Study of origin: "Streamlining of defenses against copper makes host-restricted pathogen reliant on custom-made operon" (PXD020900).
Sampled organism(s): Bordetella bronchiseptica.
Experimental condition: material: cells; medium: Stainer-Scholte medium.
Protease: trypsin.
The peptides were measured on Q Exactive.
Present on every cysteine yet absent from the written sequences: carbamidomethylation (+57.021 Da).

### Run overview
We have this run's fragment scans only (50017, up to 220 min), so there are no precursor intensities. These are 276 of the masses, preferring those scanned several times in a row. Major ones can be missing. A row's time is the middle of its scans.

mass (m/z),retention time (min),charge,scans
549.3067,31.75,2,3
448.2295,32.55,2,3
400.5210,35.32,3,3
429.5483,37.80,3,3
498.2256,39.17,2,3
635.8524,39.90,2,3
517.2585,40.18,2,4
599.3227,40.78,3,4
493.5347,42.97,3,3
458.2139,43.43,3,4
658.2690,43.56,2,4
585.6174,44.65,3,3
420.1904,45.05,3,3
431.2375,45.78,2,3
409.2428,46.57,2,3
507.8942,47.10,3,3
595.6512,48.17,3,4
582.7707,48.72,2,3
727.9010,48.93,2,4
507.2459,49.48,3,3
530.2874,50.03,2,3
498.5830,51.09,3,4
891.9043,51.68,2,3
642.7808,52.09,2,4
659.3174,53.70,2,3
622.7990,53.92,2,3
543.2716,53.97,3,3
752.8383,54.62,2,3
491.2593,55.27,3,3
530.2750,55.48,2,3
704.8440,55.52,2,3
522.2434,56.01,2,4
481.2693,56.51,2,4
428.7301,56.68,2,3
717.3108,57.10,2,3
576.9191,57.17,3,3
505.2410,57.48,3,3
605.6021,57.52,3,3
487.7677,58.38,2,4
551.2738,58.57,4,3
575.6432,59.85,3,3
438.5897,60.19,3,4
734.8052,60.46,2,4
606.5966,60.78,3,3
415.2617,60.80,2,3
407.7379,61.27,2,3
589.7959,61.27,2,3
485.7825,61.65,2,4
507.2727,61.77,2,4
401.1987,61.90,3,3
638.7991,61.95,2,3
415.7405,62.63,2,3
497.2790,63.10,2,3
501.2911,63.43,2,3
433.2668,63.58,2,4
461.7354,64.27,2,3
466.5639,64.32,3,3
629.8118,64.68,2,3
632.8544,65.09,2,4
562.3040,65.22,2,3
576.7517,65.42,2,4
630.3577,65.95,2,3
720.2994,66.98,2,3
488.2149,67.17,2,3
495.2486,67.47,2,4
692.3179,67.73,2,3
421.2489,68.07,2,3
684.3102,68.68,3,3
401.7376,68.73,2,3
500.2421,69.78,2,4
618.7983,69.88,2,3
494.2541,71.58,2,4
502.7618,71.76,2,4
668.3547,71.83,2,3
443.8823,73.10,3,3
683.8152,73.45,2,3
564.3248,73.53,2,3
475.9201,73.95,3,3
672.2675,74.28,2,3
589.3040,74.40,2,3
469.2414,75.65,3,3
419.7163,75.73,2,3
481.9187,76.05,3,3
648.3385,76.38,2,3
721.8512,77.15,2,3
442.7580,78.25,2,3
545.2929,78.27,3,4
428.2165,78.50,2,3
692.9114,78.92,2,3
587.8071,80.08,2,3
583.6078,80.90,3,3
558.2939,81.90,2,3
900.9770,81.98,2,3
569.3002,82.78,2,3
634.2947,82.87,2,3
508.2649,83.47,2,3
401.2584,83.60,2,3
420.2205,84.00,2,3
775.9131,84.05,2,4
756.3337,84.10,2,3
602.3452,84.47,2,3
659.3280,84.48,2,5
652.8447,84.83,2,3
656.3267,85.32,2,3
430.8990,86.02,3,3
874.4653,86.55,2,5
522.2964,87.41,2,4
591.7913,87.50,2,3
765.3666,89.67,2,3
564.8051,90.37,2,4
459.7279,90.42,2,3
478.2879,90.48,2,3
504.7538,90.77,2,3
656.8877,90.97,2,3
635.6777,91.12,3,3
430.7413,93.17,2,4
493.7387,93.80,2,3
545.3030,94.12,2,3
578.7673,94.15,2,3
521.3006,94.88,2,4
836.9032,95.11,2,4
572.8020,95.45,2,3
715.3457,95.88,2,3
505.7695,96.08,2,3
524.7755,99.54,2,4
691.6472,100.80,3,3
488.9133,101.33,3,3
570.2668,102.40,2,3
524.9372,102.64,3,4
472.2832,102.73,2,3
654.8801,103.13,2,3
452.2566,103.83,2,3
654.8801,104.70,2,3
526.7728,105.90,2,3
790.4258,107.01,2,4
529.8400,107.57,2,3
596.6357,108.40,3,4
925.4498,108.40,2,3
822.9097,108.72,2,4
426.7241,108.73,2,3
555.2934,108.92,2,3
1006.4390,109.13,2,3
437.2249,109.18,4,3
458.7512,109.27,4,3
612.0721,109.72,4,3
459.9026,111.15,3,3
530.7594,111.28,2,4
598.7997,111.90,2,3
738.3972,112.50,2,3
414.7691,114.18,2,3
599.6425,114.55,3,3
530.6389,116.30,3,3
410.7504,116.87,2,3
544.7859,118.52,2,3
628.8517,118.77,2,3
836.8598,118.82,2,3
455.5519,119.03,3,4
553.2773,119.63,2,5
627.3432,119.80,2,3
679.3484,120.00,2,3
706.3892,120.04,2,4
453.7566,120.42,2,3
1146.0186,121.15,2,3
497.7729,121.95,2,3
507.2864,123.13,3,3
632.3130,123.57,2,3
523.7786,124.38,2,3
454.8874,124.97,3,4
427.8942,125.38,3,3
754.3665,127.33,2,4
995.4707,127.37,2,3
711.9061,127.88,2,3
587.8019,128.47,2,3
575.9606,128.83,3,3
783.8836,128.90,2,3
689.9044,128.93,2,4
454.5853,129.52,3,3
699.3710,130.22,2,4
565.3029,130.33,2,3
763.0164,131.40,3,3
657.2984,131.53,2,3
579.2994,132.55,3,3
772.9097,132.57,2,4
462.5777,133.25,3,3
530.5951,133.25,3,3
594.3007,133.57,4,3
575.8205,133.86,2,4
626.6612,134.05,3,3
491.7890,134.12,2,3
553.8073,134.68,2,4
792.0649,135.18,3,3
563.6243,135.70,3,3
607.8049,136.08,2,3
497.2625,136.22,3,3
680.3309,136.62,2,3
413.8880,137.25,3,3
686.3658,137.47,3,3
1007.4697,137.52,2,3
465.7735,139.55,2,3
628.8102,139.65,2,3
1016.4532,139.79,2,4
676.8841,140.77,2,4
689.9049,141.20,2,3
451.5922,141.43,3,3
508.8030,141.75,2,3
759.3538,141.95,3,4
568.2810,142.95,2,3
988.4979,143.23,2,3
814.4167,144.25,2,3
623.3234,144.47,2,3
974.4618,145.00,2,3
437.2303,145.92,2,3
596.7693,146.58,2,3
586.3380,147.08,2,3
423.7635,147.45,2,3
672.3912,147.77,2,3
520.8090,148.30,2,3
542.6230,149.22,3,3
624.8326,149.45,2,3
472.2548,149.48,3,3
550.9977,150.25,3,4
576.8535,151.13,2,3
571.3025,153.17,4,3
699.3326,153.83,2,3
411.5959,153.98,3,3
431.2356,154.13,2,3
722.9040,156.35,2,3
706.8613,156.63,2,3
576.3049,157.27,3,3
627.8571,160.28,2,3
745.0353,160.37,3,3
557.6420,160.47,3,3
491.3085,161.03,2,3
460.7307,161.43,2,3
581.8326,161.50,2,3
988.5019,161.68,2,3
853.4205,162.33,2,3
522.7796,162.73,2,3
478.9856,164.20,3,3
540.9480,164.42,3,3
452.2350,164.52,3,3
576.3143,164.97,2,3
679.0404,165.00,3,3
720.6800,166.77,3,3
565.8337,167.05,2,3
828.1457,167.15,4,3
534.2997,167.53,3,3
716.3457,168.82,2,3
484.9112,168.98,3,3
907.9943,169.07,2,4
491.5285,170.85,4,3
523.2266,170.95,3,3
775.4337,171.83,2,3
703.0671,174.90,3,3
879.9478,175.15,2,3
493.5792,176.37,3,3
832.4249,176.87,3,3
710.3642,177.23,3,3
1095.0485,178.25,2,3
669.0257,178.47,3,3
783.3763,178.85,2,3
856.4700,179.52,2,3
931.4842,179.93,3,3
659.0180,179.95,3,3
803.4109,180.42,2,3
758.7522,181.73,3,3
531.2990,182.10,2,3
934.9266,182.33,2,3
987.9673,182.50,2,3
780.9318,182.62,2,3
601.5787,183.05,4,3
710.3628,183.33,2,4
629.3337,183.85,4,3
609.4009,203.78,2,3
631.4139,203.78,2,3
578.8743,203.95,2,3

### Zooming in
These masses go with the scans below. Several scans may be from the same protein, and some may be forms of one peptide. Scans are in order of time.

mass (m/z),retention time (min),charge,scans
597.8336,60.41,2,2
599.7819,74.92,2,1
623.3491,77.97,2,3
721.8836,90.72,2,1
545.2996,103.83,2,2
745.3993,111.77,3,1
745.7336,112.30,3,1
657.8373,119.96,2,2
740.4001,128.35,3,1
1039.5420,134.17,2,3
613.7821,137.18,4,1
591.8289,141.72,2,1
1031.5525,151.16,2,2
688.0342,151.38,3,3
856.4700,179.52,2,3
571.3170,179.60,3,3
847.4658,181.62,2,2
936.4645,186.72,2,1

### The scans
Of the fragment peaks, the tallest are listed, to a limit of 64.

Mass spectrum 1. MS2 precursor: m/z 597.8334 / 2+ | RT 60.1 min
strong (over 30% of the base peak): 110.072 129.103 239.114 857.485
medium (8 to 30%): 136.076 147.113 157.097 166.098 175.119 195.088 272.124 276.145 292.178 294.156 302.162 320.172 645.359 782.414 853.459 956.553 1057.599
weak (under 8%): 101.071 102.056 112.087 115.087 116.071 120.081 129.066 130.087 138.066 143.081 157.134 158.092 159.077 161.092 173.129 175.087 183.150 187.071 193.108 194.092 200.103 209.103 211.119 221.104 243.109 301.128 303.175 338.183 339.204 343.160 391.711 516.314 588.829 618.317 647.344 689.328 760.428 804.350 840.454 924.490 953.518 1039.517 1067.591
Best match: HTVPLQASVSR
P(correct): 99%
Source protein: N-acetyltransferase YedL (L490_0676, A0ABR4RH78)
What each peak is: 175.119 y1+, 647.344 y6+, 760.428 y7+, 857.485 y8+, 956.553 y9+, 1057.599 y10+, 239.114 b2+, 338.183 b3+, 158.092 y1-NH3+, 840.454 y8-NH3+, 221.104 b2-H2O+, 320.172 b3-H2O+, 211.119 a2+, 588.829 prec-H2O++, 159.077 int AS, 200.103 int QA, 339.204 int PLQ, 101.071 imm. Q, 110.072 imm. H, 112.087 imm. R-NH3
Probable second peptide in the scan: GVDAAHEEIVR (2+), giving 157.097 b2+, 272.124 b3+, 343.160 b4+, 516.314 y4+, 645.359 y5+, 782.414 y6+, 853.459 y7+, 924.490 y8+, 1039.517 y9+

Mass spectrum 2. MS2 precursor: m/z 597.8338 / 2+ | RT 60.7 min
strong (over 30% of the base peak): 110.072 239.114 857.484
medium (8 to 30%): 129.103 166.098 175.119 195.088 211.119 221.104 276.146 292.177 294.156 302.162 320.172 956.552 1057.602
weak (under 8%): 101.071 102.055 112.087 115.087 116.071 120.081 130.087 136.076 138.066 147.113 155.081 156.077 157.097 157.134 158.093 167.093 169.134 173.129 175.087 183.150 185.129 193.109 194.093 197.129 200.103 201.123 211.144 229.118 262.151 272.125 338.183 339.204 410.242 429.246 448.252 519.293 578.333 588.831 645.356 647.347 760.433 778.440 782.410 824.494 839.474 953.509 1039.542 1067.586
Same precursor as scan 1. Shared peaks include scan 1's b2+, b3+, y1+, y6+, y7+, y8+, y9+ and y10+.
Best match: HTVPLQASVSR
P(correct): 99%
Source protein: N-acetyltransferase YedL (L490_0676, A0ABR4RH78)
What each peak is: 175.119 y1+, 262.151 y2+, 448.252 y4+, 519.293 y5+, 647.347 y6+, 760.433 y7+, 857.484 y8+, 429.246 y8++, 956.552 y9+, 1057.602 y10+, 239.114 b2+, 338.183 b3+, 158.093 y1-NH3+, 839.474 y8-H2O+, 221.104 b2-H2O+, 320.172 b3-H2O+, 211.119 a2+, 588.831 prec-H2O++, 169.134 int VP-CO, 173.129 int TV-CO, 183.150 int PL-CO, 197.129 int VP, 200.103 int QA, 201.123 int TV, 211.144 int PL, 339.204 int PLQ, 410.242 int PLQA, 101.071 imm. Q, 110.072 imm. H, 112.087 imm. R-NH3

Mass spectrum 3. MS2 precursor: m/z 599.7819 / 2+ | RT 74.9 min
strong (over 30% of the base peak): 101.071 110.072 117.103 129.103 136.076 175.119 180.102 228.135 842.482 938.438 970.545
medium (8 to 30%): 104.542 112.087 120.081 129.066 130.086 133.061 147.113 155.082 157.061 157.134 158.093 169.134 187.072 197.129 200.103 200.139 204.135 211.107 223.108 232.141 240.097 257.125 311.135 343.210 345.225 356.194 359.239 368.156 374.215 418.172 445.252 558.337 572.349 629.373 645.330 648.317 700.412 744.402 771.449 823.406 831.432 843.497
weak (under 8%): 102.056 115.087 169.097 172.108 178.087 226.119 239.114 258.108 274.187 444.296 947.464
Best match: LM[Oxidation]DSYNNIGR
P(correct): 99%
Source protein: N-acetyltransferase YedL (L490_0676, A0ABR4RH78)
What each peak is: 175.119 y1+, 232.141 y2+, 345.225 y3+, 823.406 y7+, 938.438 y8+, 158.093 y1-NH3+, 197.129 b2-CH4SO+, 112.087 imm. R-NH3, 136.076 imm. Y
Probable second peptide in the scan: VQQAAAALAQAR (2+), giving 228.135 b2+, 356.194 b3+, 374.215 y3+, 445.252 y4+, 558.337 y5+, 629.373 y6+, 700.412 y7+, 771.449 y8+, 842.482 y9+, 970.545 y10+

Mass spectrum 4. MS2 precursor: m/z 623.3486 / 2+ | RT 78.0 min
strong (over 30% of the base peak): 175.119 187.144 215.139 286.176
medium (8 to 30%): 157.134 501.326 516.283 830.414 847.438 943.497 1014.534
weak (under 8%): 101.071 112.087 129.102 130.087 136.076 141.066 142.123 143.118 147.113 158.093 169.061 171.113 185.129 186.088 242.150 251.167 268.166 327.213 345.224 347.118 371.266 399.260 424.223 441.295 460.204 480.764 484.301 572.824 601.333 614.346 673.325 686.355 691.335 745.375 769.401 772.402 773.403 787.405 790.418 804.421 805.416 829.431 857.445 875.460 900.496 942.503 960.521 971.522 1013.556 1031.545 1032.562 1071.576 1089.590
Best match: TIALGSSDGLRR
P(correct): 99%
Source protein: ATP synthase subunit beta (atpD, Q7WEM9)
What each peak is: 175.119 y1+, 501.326 y4+, 790.418 y7+, 847.438 y8+, 424.223 y8++, 960.521 y9+, 480.764 y9++, 516.283 y10++, 572.824 y11++, 215.139 b2+, 286.176 b3+, 399.260 b4+, 745.375 b8+, 1071.576 b11+, 158.093 y1-NH3+, 484.301 y4-NH3+, 686.355 y6-NH3+, 772.402 y7-H2O+, 829.431 y8-H2O+, 830.414 y8-NH3+, 942.503 y9-H2O+, 943.497 y9-NH3+, 1013.556 y10-H2O+, 1014.534 y10-NH3+, 268.166 b3-H2O+, 187.144 a2+, 371.266 a4+, 614.346 prec-H2O++, 143.118 int LG-CO, 157.134 int IA-CO, 171.113 int LG, 185.129 int IA, 242.150 int ALG, 327.213 int GLR, 347.118 int GSSD, 112.087 imm. R-NH3

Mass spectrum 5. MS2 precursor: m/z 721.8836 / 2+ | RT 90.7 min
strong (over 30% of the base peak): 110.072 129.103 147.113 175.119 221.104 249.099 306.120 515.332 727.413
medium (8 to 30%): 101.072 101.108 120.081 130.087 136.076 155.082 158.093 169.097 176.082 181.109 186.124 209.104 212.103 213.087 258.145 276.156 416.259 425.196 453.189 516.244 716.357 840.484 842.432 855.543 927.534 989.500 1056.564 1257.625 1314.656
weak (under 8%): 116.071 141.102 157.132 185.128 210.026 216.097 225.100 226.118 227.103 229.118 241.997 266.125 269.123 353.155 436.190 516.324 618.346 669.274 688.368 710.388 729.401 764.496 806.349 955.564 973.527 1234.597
Best match: KGGGSESLPDVIQR
P(correct): 99%
Source protein: N-acetyltransferase YedL (L490_0676, A0ABR4RH78)
What each peak is: 175.119 y1+, 416.259 y3+, 515.332 y4+, 727.413 y6+, 840.484 y7+, 927.534 y8+, 1056.564 y9+, 1257.625 y12+, 1314.656 y13+, 186.124 b2+, 516.244 b6+, 716.357 b8+, 158.093 y1-NH3+, 710.388 y6-NH3+, 169.097 b2-NH3+, 226.118 b3-NH3+, 101.108 a1+, 101.072 imm. Q

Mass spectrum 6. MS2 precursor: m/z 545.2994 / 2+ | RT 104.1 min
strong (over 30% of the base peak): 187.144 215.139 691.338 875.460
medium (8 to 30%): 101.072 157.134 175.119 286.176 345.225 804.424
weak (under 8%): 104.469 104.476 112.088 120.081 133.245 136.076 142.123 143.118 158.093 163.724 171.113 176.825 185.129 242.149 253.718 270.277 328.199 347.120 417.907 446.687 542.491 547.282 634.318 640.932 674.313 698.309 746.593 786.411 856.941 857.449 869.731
Relative to scan 4, this peptide measures about 156.10 Da lighter. Shared peaks include that scan's b2+, b3+ and y1+. Moved by the same mass: that scan's y4+ to 345.225 (y3+ here), y7+ to 634.318 (y6+ here), y8+ to 691.338 (y7+ here), y9+ to 804.424 (y8+ here).
Best match: TIALGSSDGLR
P(correct): 99%
Source protein: ATP synthase subunit beta (atpD, Q7WEM9)
What each peak is: 175.119 y1+, 345.225 y3+, 547.282 y5+, 634.318 y6+, 691.338 y7+, 804.424 y8+, 875.460 y9+, 215.139 b2+, 286.176 b3+, 158.093 y1-NH3+, 328.199 y3-NH3+, 674.313 y7-NH3+, 786.411 y8-H2O+, 857.449 y9-H2O+, 187.144 a2+, 143.118 int LG-CO, 157.134 int IA-CO, 171.113 int LG, 185.129 int IA, 242.149 int ALG, 347.120 int GSSD, 112.088 imm. R-NH3

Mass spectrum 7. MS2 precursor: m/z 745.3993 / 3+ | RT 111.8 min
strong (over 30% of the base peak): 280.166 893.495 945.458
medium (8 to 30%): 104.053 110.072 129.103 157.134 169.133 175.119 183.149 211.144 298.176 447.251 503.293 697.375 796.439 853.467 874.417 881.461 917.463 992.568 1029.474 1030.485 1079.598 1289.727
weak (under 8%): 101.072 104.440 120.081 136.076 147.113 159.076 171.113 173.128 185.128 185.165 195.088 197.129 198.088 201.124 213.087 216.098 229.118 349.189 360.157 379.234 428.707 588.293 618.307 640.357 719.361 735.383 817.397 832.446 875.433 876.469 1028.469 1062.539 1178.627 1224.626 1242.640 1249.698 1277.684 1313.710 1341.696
Best match: RGM[Oxidation]QVAGTGAPISVPVGHGTLGR
P(correct): 99%
Source protein: ATP synthase subunit beta (atpD, Q7WEM9)
What each peak is: 175.119 y1+, 503.293 y5+, 640.357 y6+, 697.375 y7+, 349.189 y7++, 796.439 y8+, 893.495 y9+, 447.251 y9++, 992.568 y10+, 1079.598 y11+, 1289.727 y13+, 588.293 b5+, 817.397 b8+, 874.417 b9+, 945.458 b10+, 1242.640 b13+, 1341.696 b14+, 876.469 y9-NH3+, 428.707 b9-H2O++, 881.461 b10-CH4SO+, 1178.627 b13-CH4SO+, 1224.626 b13-H2O+, 917.463 a10+, 159.076 int GT, 169.133 int VP-CO, 171.113 int VA, 173.128 int IS-CO, 183.149 int PI-CO, 195.088 int GH, 197.129 int VP, 198.088 int GTG-H2O, 201.124 int IS, 211.144 int PI, 216.098 int GTG, 280.166 int PIS-H2O, 298.176 int PIS, 101.072 imm. Q, 104.053 imm. M, 110.072 imm. H

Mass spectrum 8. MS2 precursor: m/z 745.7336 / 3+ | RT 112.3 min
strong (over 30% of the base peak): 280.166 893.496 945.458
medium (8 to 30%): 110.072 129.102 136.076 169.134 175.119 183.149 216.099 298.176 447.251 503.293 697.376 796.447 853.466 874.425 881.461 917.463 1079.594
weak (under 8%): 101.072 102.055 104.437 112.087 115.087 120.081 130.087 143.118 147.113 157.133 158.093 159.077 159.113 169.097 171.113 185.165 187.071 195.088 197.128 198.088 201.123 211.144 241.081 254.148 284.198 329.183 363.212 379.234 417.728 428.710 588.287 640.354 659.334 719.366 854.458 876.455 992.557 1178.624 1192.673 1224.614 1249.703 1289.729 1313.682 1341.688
Best match: RGM[Oxidation]QVAGTGAPISVPVGHGTLGR selected as M+1
P(correct): 99%
Source protein: ATP synthase subunit beta (atpD, Q7WEM9)
What each peak is: 175.119 y1+, 503.293 y5+, 640.354 y6+, 697.376 y7+, 796.447 y8+, 893.496 y9+, 447.251 y9++, 992.557 y10+, 1079.594 y11+, 1192.673 y12+, 1289.729 y13+, 588.287 b5+, 659.334 b6+, 874.425 b9+, 945.458 b10+, 1341.688 b14+, 158.093 y1-NH3+, 876.455 y9-NH3+, 428.710 b9-H2O++, 881.461 b10-CH4SO+, 1178.624 b13-CH4SO+, 1224.614 b13-H2O+, 917.463 a10+, 143.118 int VA-CO, 159.077 int GT, 169.097 int AP, 169.134 int VP-CO, 171.113 int VA, 183.149 int PI-CO, 195.088 int GH, 197.128 int VP, 198.088 int GTG-H2O, 201.123 int IS, 211.144 int PI, 216.099 int GTG, 254.148 int PVG, 280.166 int PIS-H2O, 298.176 int PIS, 329.183 int VAGT, 101.072 imm. Q, 110.072 imm. H, 112.087 imm. R-NH3

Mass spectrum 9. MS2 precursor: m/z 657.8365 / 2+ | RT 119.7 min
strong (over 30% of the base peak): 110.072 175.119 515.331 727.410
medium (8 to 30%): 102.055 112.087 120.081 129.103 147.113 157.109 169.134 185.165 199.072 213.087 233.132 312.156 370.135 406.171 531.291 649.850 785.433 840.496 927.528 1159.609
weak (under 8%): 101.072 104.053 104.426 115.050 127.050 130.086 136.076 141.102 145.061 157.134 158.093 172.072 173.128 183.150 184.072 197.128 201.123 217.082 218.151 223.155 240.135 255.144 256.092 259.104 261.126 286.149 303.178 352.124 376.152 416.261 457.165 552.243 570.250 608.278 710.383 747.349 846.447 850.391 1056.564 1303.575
Against scan 5, the neutral mass is about 128.09 Da lighter. The peaks in common include that scan's y1+, y3+, y4+, y6+, y7+, y8+ and y9+.
Best match: GGGSESLPDVIQR
P(correct): 99%
Source protein: N-acetyltransferase YedL (L490_0676, A0ABR4RH78)
What each peak is: 175.119 y1+, 303.178 y2+, 416.261 y3+, 515.331 y4+, 727.410 y6+, 840.496 y7+, 927.528 y8+, 1056.564 y9+, 115.050 b2+, 172.072 b3+, 259.104 b4+, 157.109 y1-H2O+, 158.093 y1-NH3+, 286.149 y2-NH3+, 710.383 y6-NH3+, 370.135 b5-H2O+, 457.165 b6-H2O+, 570.250 b7-H2O+, 127.050 int GS-H2O, 145.061 int GS, 173.128 int SL-CO, 199.072 int SE-H2O, 201.123 int SL, 213.087 int PD, 217.082 int SE, 312.156 int PDV, 101.072 imm. Q, 102.055 imm. E, 112.087 imm. R-NH3

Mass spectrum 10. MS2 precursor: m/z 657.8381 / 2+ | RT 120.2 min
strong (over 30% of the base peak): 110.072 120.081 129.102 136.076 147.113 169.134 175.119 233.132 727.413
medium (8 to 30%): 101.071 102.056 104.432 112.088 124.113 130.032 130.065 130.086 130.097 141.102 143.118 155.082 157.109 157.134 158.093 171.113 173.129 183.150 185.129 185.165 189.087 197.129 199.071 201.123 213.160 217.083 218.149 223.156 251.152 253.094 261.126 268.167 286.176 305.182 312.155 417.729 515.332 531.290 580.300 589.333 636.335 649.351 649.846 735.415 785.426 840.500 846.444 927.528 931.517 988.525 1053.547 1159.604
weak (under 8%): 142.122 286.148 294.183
Same precursor as scan 9. Shared peaks include scan 9's y1+, y4+, y6+, y7+ and y8+.
Best match: GGGSESLPDVIQR
P(correct): 90%
Source protein: N-acetyltransferase YedL (L490_0676, A0ABR4RH78)
What each peak is: 175.119 y1+, 515.332 y4+, 727.413 y6+, 840.500 y7+, 927.528 y8+, 157.109 y1-H2O+, 158.093 y1-NH3+, 286.148 y2-NH3+, 101.071 imm. Q, 102.056 imm. E, 112.088 imm. R-NH3

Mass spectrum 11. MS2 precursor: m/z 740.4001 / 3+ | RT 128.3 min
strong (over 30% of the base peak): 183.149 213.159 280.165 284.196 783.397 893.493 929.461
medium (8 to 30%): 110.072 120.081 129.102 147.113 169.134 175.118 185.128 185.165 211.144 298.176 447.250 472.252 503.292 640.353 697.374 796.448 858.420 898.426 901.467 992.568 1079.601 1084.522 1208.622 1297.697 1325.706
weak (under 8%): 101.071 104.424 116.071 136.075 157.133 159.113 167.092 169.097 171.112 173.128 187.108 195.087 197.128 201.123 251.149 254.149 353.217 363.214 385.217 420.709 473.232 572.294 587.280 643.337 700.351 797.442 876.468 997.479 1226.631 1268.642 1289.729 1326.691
Best match: RGMQVAGTGAPISVPVGHGTLGR selected as M+1
P(correct): 99%
Source protein: ATP synthase subunit beta (atpD, Q7WEM9)
What each peak is: 175.118 y1+, 503.292 y5+, 640.353 y6+, 697.374 y7+, 796.448 y8+, 893.493 y9+, 447.250 y9++, 992.568 y10+, 1079.601 y11+, 1289.729 y13+, 473.232 b4+, 572.294 b5+, 643.337 b6+, 700.351 b7+, 858.420 b9+, 929.461 b10+, 1226.631 b13+, 1325.706 b14+, 876.468 y9-NH3+, 783.397 b8-H2O+, 420.709 b9-H2O++, 1208.622 b13-H2O+, 901.467 a10+, 1297.697 a14+, 159.113 int SV-CO, 167.092 int GH-CO, 169.097 int AP, 169.134 int VP-CO, 171.112 int VA, 173.128 int IS-CO, 183.149 int PI-CO, 187.108 int SV, 195.087 int GH, 197.128 int VP, 201.123 int IS, 211.144 int PI, 254.149 int PVG, 280.165 int PIS-H2O, 298.176 int PIS, 353.217 int VPVG, 101.071 imm. Q, 110.072 imm. H

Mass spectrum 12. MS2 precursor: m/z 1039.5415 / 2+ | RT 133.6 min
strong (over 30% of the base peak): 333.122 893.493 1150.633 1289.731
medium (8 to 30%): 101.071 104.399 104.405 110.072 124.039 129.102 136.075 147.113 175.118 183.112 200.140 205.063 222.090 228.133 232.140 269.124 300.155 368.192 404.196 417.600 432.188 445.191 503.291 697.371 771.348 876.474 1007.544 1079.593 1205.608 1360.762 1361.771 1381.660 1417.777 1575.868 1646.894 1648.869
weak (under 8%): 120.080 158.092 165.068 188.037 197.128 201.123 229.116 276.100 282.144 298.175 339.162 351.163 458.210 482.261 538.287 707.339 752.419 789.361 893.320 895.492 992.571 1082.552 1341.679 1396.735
Relative to scan 7, this peptide measures about 156.11 Da lighter. Shared peaks include scan 7's y1+, y5+, y7+, y9+, y11+ and y13+. Shifted by that mass: scan 7's b5+ to 432.188 (b4+ here), b10+ to 789.361 (b9+ here).
Best match: GM[Oxidation]QVAGTGAPISVPVGHGTLGR
P(correct): 99%
Source protein: ATP synthase subunit beta (atpD, Q7WEM9)
What each peak is: 175.118 y1+, 232.140 y2+, 503.291 y5+, 697.371 y7+, 893.493 y9+, 1079.593 y11+, 1289.731 y13+, 1360.762 y14+, 1417.777 y15+, 1575.868 y17+, 1646.894 y18+, 205.063 b2+, 333.122 b3+, 432.188 b4+, 789.361 b9+, 158.092 y1-NH3+, 876.474 y9-NH3+, 269.124 b3-CH4SO+, 368.192 b4-CH4SO+, 771.348 b9-H2O+, 404.196 a4+, 1007.544 prec-CH4SO++, 183.112 int IS-H2O, 197.128 int VP, 200.140 int QV-CO, 201.123 int IS, 228.133 int QV, 276.100 int M[Oxidation]Q, 298.175 int PIS, 101.071 imm. Q, 110.072 imm. H, 1361.771 y14+ isotope

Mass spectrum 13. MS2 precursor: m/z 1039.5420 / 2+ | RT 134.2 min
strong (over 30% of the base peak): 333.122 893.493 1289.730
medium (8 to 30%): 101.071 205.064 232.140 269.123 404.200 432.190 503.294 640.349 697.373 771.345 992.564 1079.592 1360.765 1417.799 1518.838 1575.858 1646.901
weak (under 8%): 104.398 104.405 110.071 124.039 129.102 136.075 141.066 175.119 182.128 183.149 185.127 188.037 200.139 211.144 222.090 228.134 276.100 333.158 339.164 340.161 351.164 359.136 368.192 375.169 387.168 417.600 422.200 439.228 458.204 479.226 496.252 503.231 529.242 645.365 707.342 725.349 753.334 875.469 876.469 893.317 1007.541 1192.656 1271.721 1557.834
The same precursor as scan 12. The peaks in common include that scan's y7+, y9+, y11+, y13+, y14+, y15+, y17+ and y18+.
Best match: GM[Oxidation]QVAGTGAPISVPVGHGTLGR
P(correct): 99%
Source protein: ATP synthase subunit beta (atpD, Q7WEM9)
What each peak is: 175.119 y1+, 232.140 y2+, 503.294 y5+, 640.349 y6+, 697.373 y7+, 893.493 y9+, 992.564 y10+, 1079.592 y11+, 1289.730 y13+, 645.365 y13++, 1360.765 y14+, 1417.799 y15+, 1518.838 y16+, 1575.858 y17+, 1646.901 y18+, 205.064 b2+, 333.122 b3+, 432.190 b4+, 503.231 b5+, 876.469 y9-NH3+, 1271.721 y13-H2O+, 1557.834 y17-H2O+, 141.066 b2-CH4SO+, 269.123 b3-CH4SO+, 368.192 b4-CH4SO+, 439.228 b5-CH4SO+, 496.252 b6-CH4SO+, 771.345 b9-H2O+, 1007.541 prec-CH4SO++, 183.149 int PI-CO, 200.139 int QV-CO, 211.144 int PI, 228.134 int QV, 276.100 int M[Oxidation]Q, 375.169 int M[Oxidation]QV, 101.071 imm. Q, 110.071 imm. H

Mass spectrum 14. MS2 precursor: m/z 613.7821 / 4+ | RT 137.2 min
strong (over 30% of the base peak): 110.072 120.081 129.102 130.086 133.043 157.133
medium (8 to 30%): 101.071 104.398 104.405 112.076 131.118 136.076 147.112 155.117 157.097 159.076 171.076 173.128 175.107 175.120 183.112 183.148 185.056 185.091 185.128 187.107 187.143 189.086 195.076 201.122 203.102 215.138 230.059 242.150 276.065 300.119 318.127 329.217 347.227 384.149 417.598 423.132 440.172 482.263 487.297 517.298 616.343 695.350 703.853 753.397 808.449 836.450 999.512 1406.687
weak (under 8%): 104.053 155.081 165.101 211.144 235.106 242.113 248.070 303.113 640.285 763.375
Best match: ALCDFCAAHPLEQADHEALQR
P(correct): 90%
Source protein: N-acetyltransferase YedL (L490_0676, A0ABR4RH78)
What each peak is: 175.120 y1+, 487.297 y4+, 616.343 y5+, 753.397 y6+, 1406.687 y12+, 703.853 y12++, 185.128 b2+, 695.350 y12-NH3++, 763.375 y13-H2O++, 157.133 a2+, 303.113 int CAA, 423.132 int CDF, 440.172 int CAAH, 101.071 imm. Q, 110.072 imm. H, 120.081 imm. F, 133.043 imm. C(cam)

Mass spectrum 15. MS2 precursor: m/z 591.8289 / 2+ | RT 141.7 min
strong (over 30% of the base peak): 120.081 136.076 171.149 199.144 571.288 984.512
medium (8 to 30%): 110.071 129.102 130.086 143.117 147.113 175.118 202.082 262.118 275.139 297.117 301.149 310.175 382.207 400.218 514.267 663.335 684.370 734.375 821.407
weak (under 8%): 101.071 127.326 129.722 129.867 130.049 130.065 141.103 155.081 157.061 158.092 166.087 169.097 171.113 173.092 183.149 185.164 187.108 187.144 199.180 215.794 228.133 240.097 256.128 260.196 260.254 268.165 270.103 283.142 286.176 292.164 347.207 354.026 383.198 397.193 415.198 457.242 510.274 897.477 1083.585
Best match: VVSNVIGGFYK
P(correct): 99%
Source protein: N-acetyltransferase YedL (L490_0676, A0ABR4RH78)
What each peak is: 147.113 y1+, 310.175 y2+, 457.242 y3+, 514.267 y4+, 571.288 y5+, 684.370 y6+, 897.477 y8+, 984.512 y9+, 1083.585 y10+, 199.144 b2+, 286.176 b3+, 400.218 b4+, 129.102 y1-H2O+, 130.086 y1-NH3+, 292.164 y2-H2O+, 268.165 b3-H2O+, 382.207 b4-H2O+, 171.149 a2+, 143.117 int IG-CO, 169.097 int VS-H2O, 171.113 int IG, 187.108 int VS, 202.082 int SN, 228.133 int IGG, 262.118 int GGF, 283.142 int VSN-H2O, 301.149 int VSN, 120.081 imm. F, 136.076 imm. Y

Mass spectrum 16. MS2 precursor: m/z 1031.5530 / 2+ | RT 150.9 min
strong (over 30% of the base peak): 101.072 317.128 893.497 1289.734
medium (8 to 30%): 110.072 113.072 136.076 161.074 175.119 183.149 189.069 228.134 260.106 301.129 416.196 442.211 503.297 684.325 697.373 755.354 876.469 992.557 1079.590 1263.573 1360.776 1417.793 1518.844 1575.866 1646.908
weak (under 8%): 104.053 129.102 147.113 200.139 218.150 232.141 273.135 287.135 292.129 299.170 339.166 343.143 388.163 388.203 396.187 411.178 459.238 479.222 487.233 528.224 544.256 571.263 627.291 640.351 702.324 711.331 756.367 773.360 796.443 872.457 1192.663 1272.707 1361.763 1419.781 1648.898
Relative to scan 12, this peptide measures about 15.98 Da lighter. Shared peaks include scan 12's y7+, y9+, y11+, y13+, y14+, y15+, y17+ and y18+.
Best match: GMQVAGTGAPISVPVGHGTLGR
P(correct): 90%
Source protein: ATP synthase subunit beta (atpD, Q7WEM9)
What each peak is: 175.119 y1+, 232.141 y2+, 503.297 y5+, 640.351 y6+, 697.373 y7+, 796.443 y8+, 893.497 y9+, 992.557 y10+, 1079.590 y11+, 1289.734 y13+, 1360.776 y14+, 1417.793 y15+, 1518.844 y16+, 1575.866 y17+, 1646.908 y18+, 189.069 b2+, 317.128 b3+, 416.196 b4+, 487.233 b5+, 544.256 b6+, 702.324 b8+, 773.360 b9+, 876.469 y9-NH3+, 1272.707 y13-NH3+, 627.291 b7-H2O+, 755.354 b9-H2O+, 161.074 a2+, 388.203 a4+, 459.238 a5+, 200.139 int QV-CO, 228.134 int QV, 260.106 int MQ, 287.135 int AGTG, 299.170 int QVA, 101.072 imm. Q, 104.053 imm. M, 110.072 imm. H

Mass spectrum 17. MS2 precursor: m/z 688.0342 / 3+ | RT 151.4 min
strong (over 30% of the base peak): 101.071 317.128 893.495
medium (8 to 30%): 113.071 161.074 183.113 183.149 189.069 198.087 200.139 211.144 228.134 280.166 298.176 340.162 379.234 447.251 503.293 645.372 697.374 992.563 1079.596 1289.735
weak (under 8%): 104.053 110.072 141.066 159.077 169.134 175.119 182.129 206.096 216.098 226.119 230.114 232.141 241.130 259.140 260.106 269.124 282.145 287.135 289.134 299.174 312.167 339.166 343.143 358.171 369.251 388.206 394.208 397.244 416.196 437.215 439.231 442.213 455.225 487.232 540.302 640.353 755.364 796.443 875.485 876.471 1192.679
Same neutral mass as scan 16, at another charge and at about the same time. The peaks in common include scan 16's y5+, y6+, y7+, y8+, y9+, y10+, y11+ and y13+.
Best match: GMQVAGTGAPISVPVGHGTLGR
P(correct): 99%
Source protein: ATP synthase subunit beta (atpD, Q7WEM9)
What each peak is: 175.119 y1+, 232.141 y2+, 503.293 y5+, 640.353 y6+, 697.374 y7+, 796.443 y8+, 893.495 y9+, 447.251 y9++, 992.563 y10+, 1079.596 y11+, 540.302 y11++, 1192.679 y12+, 1289.735 y13+, 645.372 y13++, 189.069 b2+, 317.128 b3+, 416.196 b4+, 487.232 b5+, 312.167 y6-NH3++, 875.485 y9-H2O+, 876.471 y9-NH3+, 161.074 a2+, 289.134 a3+, 141.066 int GT-H2O, 159.077 int GT, 183.149 int PI-CO, 198.087 int GTG-H2O, 200.139 int QV-CO, 211.144 int PI, 216.098 int GTG, 226.119 int GAP, 228.134 int QV, 230.114 int AGT, 260.106 int MQ, 280.166 int PIS-H2O, 287.135 int AGTG, 298.176 int PIS, 397.244 int PISV, 101.071 imm. Q, 104.053 imm. M, 110.072 imm. H

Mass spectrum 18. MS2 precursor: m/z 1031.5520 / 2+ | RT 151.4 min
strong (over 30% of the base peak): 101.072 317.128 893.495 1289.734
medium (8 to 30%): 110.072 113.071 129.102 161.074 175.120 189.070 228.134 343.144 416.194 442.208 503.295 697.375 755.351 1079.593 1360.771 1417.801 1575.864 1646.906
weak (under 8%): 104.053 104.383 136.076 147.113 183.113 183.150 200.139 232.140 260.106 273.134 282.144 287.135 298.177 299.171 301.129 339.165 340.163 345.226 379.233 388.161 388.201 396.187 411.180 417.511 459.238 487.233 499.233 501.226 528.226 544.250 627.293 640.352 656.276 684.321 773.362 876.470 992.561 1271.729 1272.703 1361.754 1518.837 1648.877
Same precursor as scan 16. The peaks in common include scan 16's y10+, y11+, y13+, y14+, y15+, y16+, y17+ and y18+.
Best match: GMQVAGTGAPISVPVGHGTLGR
P(correct): 99%
Source protein: ATP synthase subunit beta (atpD, Q7WEM9)
What each peak is: 175.120 y1+, 232.140 y2+, 345.226 y3+, 503.295 y5+, 640.352 y6+, 697.375 y7+, 893.495 y9+, 992.561 y10+, 1079.593 y11+, 1289.734 y13+, 1360.771 y14+, 1417.801 y15+, 1518.837 y16+, 1575.864 y17+, 1646.906 y18+, 189.070 b2+, 317.128 b3+, 416.194 b4+, 487.233 b5+, 544.250 b6+, 773.362 b9+, 876.470 y9-NH3+, 1271.729 y13-H2O+, 1272.703 y13-NH3+, 627.293 b7-H2O+, 684.321 b8-H2O+, 755.351 b9-H2O+, 161.074 a2+, 388.201 a4+, 459.238 a5+, 200.139 int QV-CO, 228.134 int QV, 260.106 int MQ, 287.135 int AGTG, 298.177 int PIS, 299.171 int QVA, 101.072 imm. Q, 104.053 imm. M, 110.072 imm. H

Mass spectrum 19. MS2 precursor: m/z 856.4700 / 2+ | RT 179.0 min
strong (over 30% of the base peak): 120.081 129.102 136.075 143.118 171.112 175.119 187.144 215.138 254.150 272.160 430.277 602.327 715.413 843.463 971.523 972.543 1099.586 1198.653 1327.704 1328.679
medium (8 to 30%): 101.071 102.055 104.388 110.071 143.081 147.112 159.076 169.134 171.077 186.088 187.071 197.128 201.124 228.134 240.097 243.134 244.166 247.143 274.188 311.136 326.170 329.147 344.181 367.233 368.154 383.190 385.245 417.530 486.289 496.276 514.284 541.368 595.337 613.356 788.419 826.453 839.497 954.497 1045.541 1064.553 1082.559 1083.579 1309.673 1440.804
Best match: GLTLEVQQQLGDGVVR
P(correct): 99%
Source protein: ATP synthase subunit beta (atpD, Q7WEM9)
What each peak is: 175.119 y1+, 274.188 y2+, 430.277 y4+, 602.327 y6+, 715.413 y7+, 843.463 y8+, 971.523 y9+, 1099.586 y10+, 1198.653 y11+, 1327.704 y12+, 1440.804 y13+, 171.112 b2+, 272.160 b3+, 385.245 b4+, 514.284 b5+, 613.356 b6+, 826.453 y8-NH3+, 954.497 y9-NH3+, 1082.559 y10-NH3+, 1309.673 y12-H2O+, 254.150 b3-H2O+, 367.233 b4-H2O+, 496.276 b5-H2O+, 595.337 b6-H2O+, 143.118 a2+, 244.166 a3+, 486.289 a5+, 187.144 int LT-CO, 197.128 int LT-H2O, 215.138 int LT, 228.134 int VQ, 243.134 int LE, 326.170 int TLE-H2O, 329.147 int GDGV, 344.181 int TLE, 101.071 imm. Q, 102.055 imm. E

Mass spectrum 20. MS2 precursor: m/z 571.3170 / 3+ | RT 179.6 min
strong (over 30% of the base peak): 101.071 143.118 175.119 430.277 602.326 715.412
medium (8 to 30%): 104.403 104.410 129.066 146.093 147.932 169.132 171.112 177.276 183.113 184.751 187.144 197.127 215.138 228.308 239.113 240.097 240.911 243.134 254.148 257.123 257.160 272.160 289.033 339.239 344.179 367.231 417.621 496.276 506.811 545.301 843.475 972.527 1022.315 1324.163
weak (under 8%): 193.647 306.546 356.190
Same neutral mass as scan 19, in a different charge state. Shared peaks include scan 19's b2+, b3+, y1+, y4+, y6+, y7+ and y8+.
Best match: GLTLEVQQQLGDGVVR
P(correct): 99%
Source protein: ATP synthase subunit beta (atpD, Q7WEM9)
What each peak is: 175.119 y1+, 430.277 y4+, 545.301 y5+, 602.326 y6+, 715.412 y7+, 843.475 y8+, 171.112 b2+, 272.160 b3+, 257.160 y2-NH3+, 254.148 b3-H2O+, 367.231 b4-H2O+, 496.276 b5-H2O+, 143.118 a2+, 187.144 int LT-CO, 197.127 int LT-H2O, 215.138 int LT, 243.134 int LE, 257.123 int QQ, 344.179 int TLE, 356.190 int VQQ, 101.071 imm. Q

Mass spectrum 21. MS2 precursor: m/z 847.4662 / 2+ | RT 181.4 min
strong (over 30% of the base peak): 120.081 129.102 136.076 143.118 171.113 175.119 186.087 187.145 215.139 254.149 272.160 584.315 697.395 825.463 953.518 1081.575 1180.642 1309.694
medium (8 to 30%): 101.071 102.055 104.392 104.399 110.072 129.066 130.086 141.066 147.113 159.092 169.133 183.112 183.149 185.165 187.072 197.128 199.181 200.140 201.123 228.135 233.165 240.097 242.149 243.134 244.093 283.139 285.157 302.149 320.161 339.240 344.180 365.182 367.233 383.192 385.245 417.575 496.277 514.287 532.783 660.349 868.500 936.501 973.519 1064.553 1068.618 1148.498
Against scan 19, this peptide measures about 18.01 Da lighter. Recurring here: scan 19's b2+, b3+, b4+, b5+ and y1+. Shifted by that mass: scan 19's y6+ to 584.315, y7+ to 697.395, y8+ to 825.463, y9+ to 953.518, y10+ to 1081.575.
Best match: GLTLEVQQQLGD[Dehydrated]GVVR
P(correct): 85%
Also possible: something unlisted, 15%
Source protein: ATP synthase subunit beta (atpD, Q7WEM9)
What each peak is: 175.119 y1+, 584.315 y6+, 697.395 y7+, 825.463 y8+, 953.518 y9+, 1081.575 y10+, 1180.642 y11+, 1309.694 y12+, 171.113 b2+, 272.160 b3+, 385.245 b4+, 514.287 b5+, 1064.553 y10-NH3+, 532.783 y10-NH3++, 254.149 b3-H2O+, 367.233 b4-H2O+, 496.277 b5-H2O+, 143.118 a2+, 187.145 int LT-CO, 197.128 int LT-H2O, 200.140 int VQ-CO, 215.139 int LT, 228.135 int VQ, 242.149 int QL, 243.134 int LE, 344.180 int TLE, 101.071 imm. Q, 102.055 imm. E

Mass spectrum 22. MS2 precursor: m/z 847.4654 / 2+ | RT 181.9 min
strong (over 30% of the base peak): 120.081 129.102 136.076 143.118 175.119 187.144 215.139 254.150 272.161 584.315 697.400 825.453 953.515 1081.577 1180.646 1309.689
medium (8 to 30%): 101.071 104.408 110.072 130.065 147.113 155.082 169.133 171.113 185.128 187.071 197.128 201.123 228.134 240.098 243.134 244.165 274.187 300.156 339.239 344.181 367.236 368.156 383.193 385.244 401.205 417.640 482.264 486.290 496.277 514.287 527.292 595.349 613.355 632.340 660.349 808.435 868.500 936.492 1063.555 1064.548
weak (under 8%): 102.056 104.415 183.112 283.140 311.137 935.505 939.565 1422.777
Same precursor as scan 21. The peaks in common include scan 21's y1+, y6+, y7+, y8+, y9+, y10+, y11+ and y12+.
Best match: GLTLEVQQQLGD[Dehydrated]GVVR
P(correct): 85%
Also possible: something unlisted, 15%
Source protein: ATP synthase subunit beta (atpD, Q7WEM9)
What each peak is: 175.119 y1+, 274.187 y2+, 527.292 y5+, 584.315 y6+, 697.400 y7+, 825.453 y8+, 953.515 y9+, 1081.577 y10+, 1180.646 y11+, 1309.689 y12+, 1422.777 y13+, 171.113 b2+, 272.161 b3+, 385.244 b4+, 514.287 b5+, 613.355 b6+, 808.435 y8-NH3+, 935.505 y9-H2O+, 936.492 y9-NH3+, 1063.555 y10-H2O+, 1064.548 y10-NH3+, 254.150 b3-H2O+, 367.236 b4-H2O+, 496.277 b5-H2O+, 595.349 b6-H2O+, 143.118 a2+, 244.165 a3+, 486.290 a5+, 187.144 int LT-CO, 197.128 int LT-H2O, 215.139 int LT, 228.134 int VQ, 243.134 int LE, 311.137 int GD[Dehydrated]GV, 344.181 int TLE, 101.071 imm. Q, 102.056 imm. E

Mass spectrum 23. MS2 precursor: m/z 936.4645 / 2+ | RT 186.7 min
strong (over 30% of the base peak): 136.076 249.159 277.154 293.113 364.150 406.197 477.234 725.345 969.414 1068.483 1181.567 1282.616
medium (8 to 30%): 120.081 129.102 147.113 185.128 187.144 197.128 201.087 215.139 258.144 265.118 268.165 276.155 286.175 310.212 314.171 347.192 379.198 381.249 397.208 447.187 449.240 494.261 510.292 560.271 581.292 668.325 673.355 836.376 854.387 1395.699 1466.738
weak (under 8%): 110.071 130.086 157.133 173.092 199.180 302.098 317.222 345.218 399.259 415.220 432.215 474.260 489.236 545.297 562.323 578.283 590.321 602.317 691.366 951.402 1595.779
Best match: IYEALTLVDEGSSFAEK
P(correct): 99%
Source protein: ATP synthase subunit beta (atpD, Q7WEM9)
What each peak is: 147.113 y1+, 276.155 y2+, 347.192 y3+, 494.261 y4+, 581.292 y5+, 668.325 y6+, 725.345 y7+, 854.387 y8+, 969.414 y9+, 1068.483 y10+, 1181.567 y11+, 1282.616 y12+, 1395.699 y13+, 1466.738 y14+, 1595.779 y15+, 277.154 b2+, 406.197 b3+, 477.234 b4+, 590.321 b5+, 691.366 b6+, 129.102 y1-H2O+, 130.086 y1-NH3+, 258.144 y2-H2O+, 836.376 y8-H2O+, 951.402 y9-H2O+, 673.355 b6-H2O+, 249.159 a2+, 449.240 a4+, 562.323 a5+, 157.133 int AL-CO, 173.092 int EA-CO, 185.128 int AL, 187.144 int LT-CO, 197.128 int LT-H2O, 201.087 int EA, 215.139 int LT, 265.118 int YE-CO, 268.165 int ALT-H2O, 286.175 int ALT, 293.113 int YE, 302.098 int DEG, 314.171 int EAL, 364.150 int YEA, 399.259 int ALTL, 415.220 int EALT, 120.081 imm. F, 136.076 imm. Y

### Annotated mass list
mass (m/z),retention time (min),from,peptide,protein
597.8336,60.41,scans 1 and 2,HTVPLQASVSR,N-acetyltransferase YedL (A0ABR4RH78)
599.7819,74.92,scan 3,LM[Oxidation]DSYNNIGR,N-acetyltransferase YedL (A0ABR4RH78)
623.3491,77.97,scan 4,TIALGSSDGLRR,atpD
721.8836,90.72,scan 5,KGGGSESLPDVIQR,N-acetyltransferase YedL (A0ABR4RH78)
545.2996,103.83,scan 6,TIALGSSDGLR,atpD
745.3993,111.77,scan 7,RGM[Oxidation]QVAGTGAPISVPVGHGTLGR,atpD
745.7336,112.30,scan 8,RGM[Oxidation]QVAGTGAPISVPVGHGTLGR selected as M+1,atpD
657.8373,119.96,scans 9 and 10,GGGSESLPDVIQR,N-acetyltransferase YedL (A0ABR4RH78)
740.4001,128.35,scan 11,RGMQVAGTGAPISVPVGHGTLGR selected as M+1,atpD
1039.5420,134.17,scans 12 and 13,GM[Oxidation]QVAGTGAPISVPVGHGTLGR,atpD
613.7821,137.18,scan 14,ALCDFCAAHPLEQADHEALQR,N-acetyltransferase YedL (A0ABR4RH78)
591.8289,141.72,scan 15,VVSNVIGGFYK,N-acetyltransferase YedL (A0ABR4RH78)
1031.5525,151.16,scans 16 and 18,GMQVAGTGAPISVPVGHGTLGR,atpD
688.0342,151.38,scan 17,GMQVAGTGAPISVPVGHGTLGR,atpD
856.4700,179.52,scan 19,GLTLEVQQQLGDGVVR,atpD
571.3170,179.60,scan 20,GLTLEVQQQLGDGVVR,atpD
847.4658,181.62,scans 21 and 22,GLTLEVQQQLGD[Dehydrated]GVVR,atpD
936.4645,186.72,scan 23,IYEALTLVDEGSSFAEK,atpD

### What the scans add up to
- Scans 1, 2, 3, 5, 9, 10, 14 and 15: 6 peptides of N-acetyltransferase YedL (L490_0676, A0ABR4RH78). These scans cover residues 71-81, 149-158, 169-189, 235-245 and 286-299 of its 313 residues.
- Scans 4, 6, 7, 8, 11, 12, 13, 16, 17, 18, 19, 20, 21, 22 and 23: 6 peptides of ATP synthase subunit beta (atpD, Q7WEM9). These scans cover residues 26-92 of its 466 residues.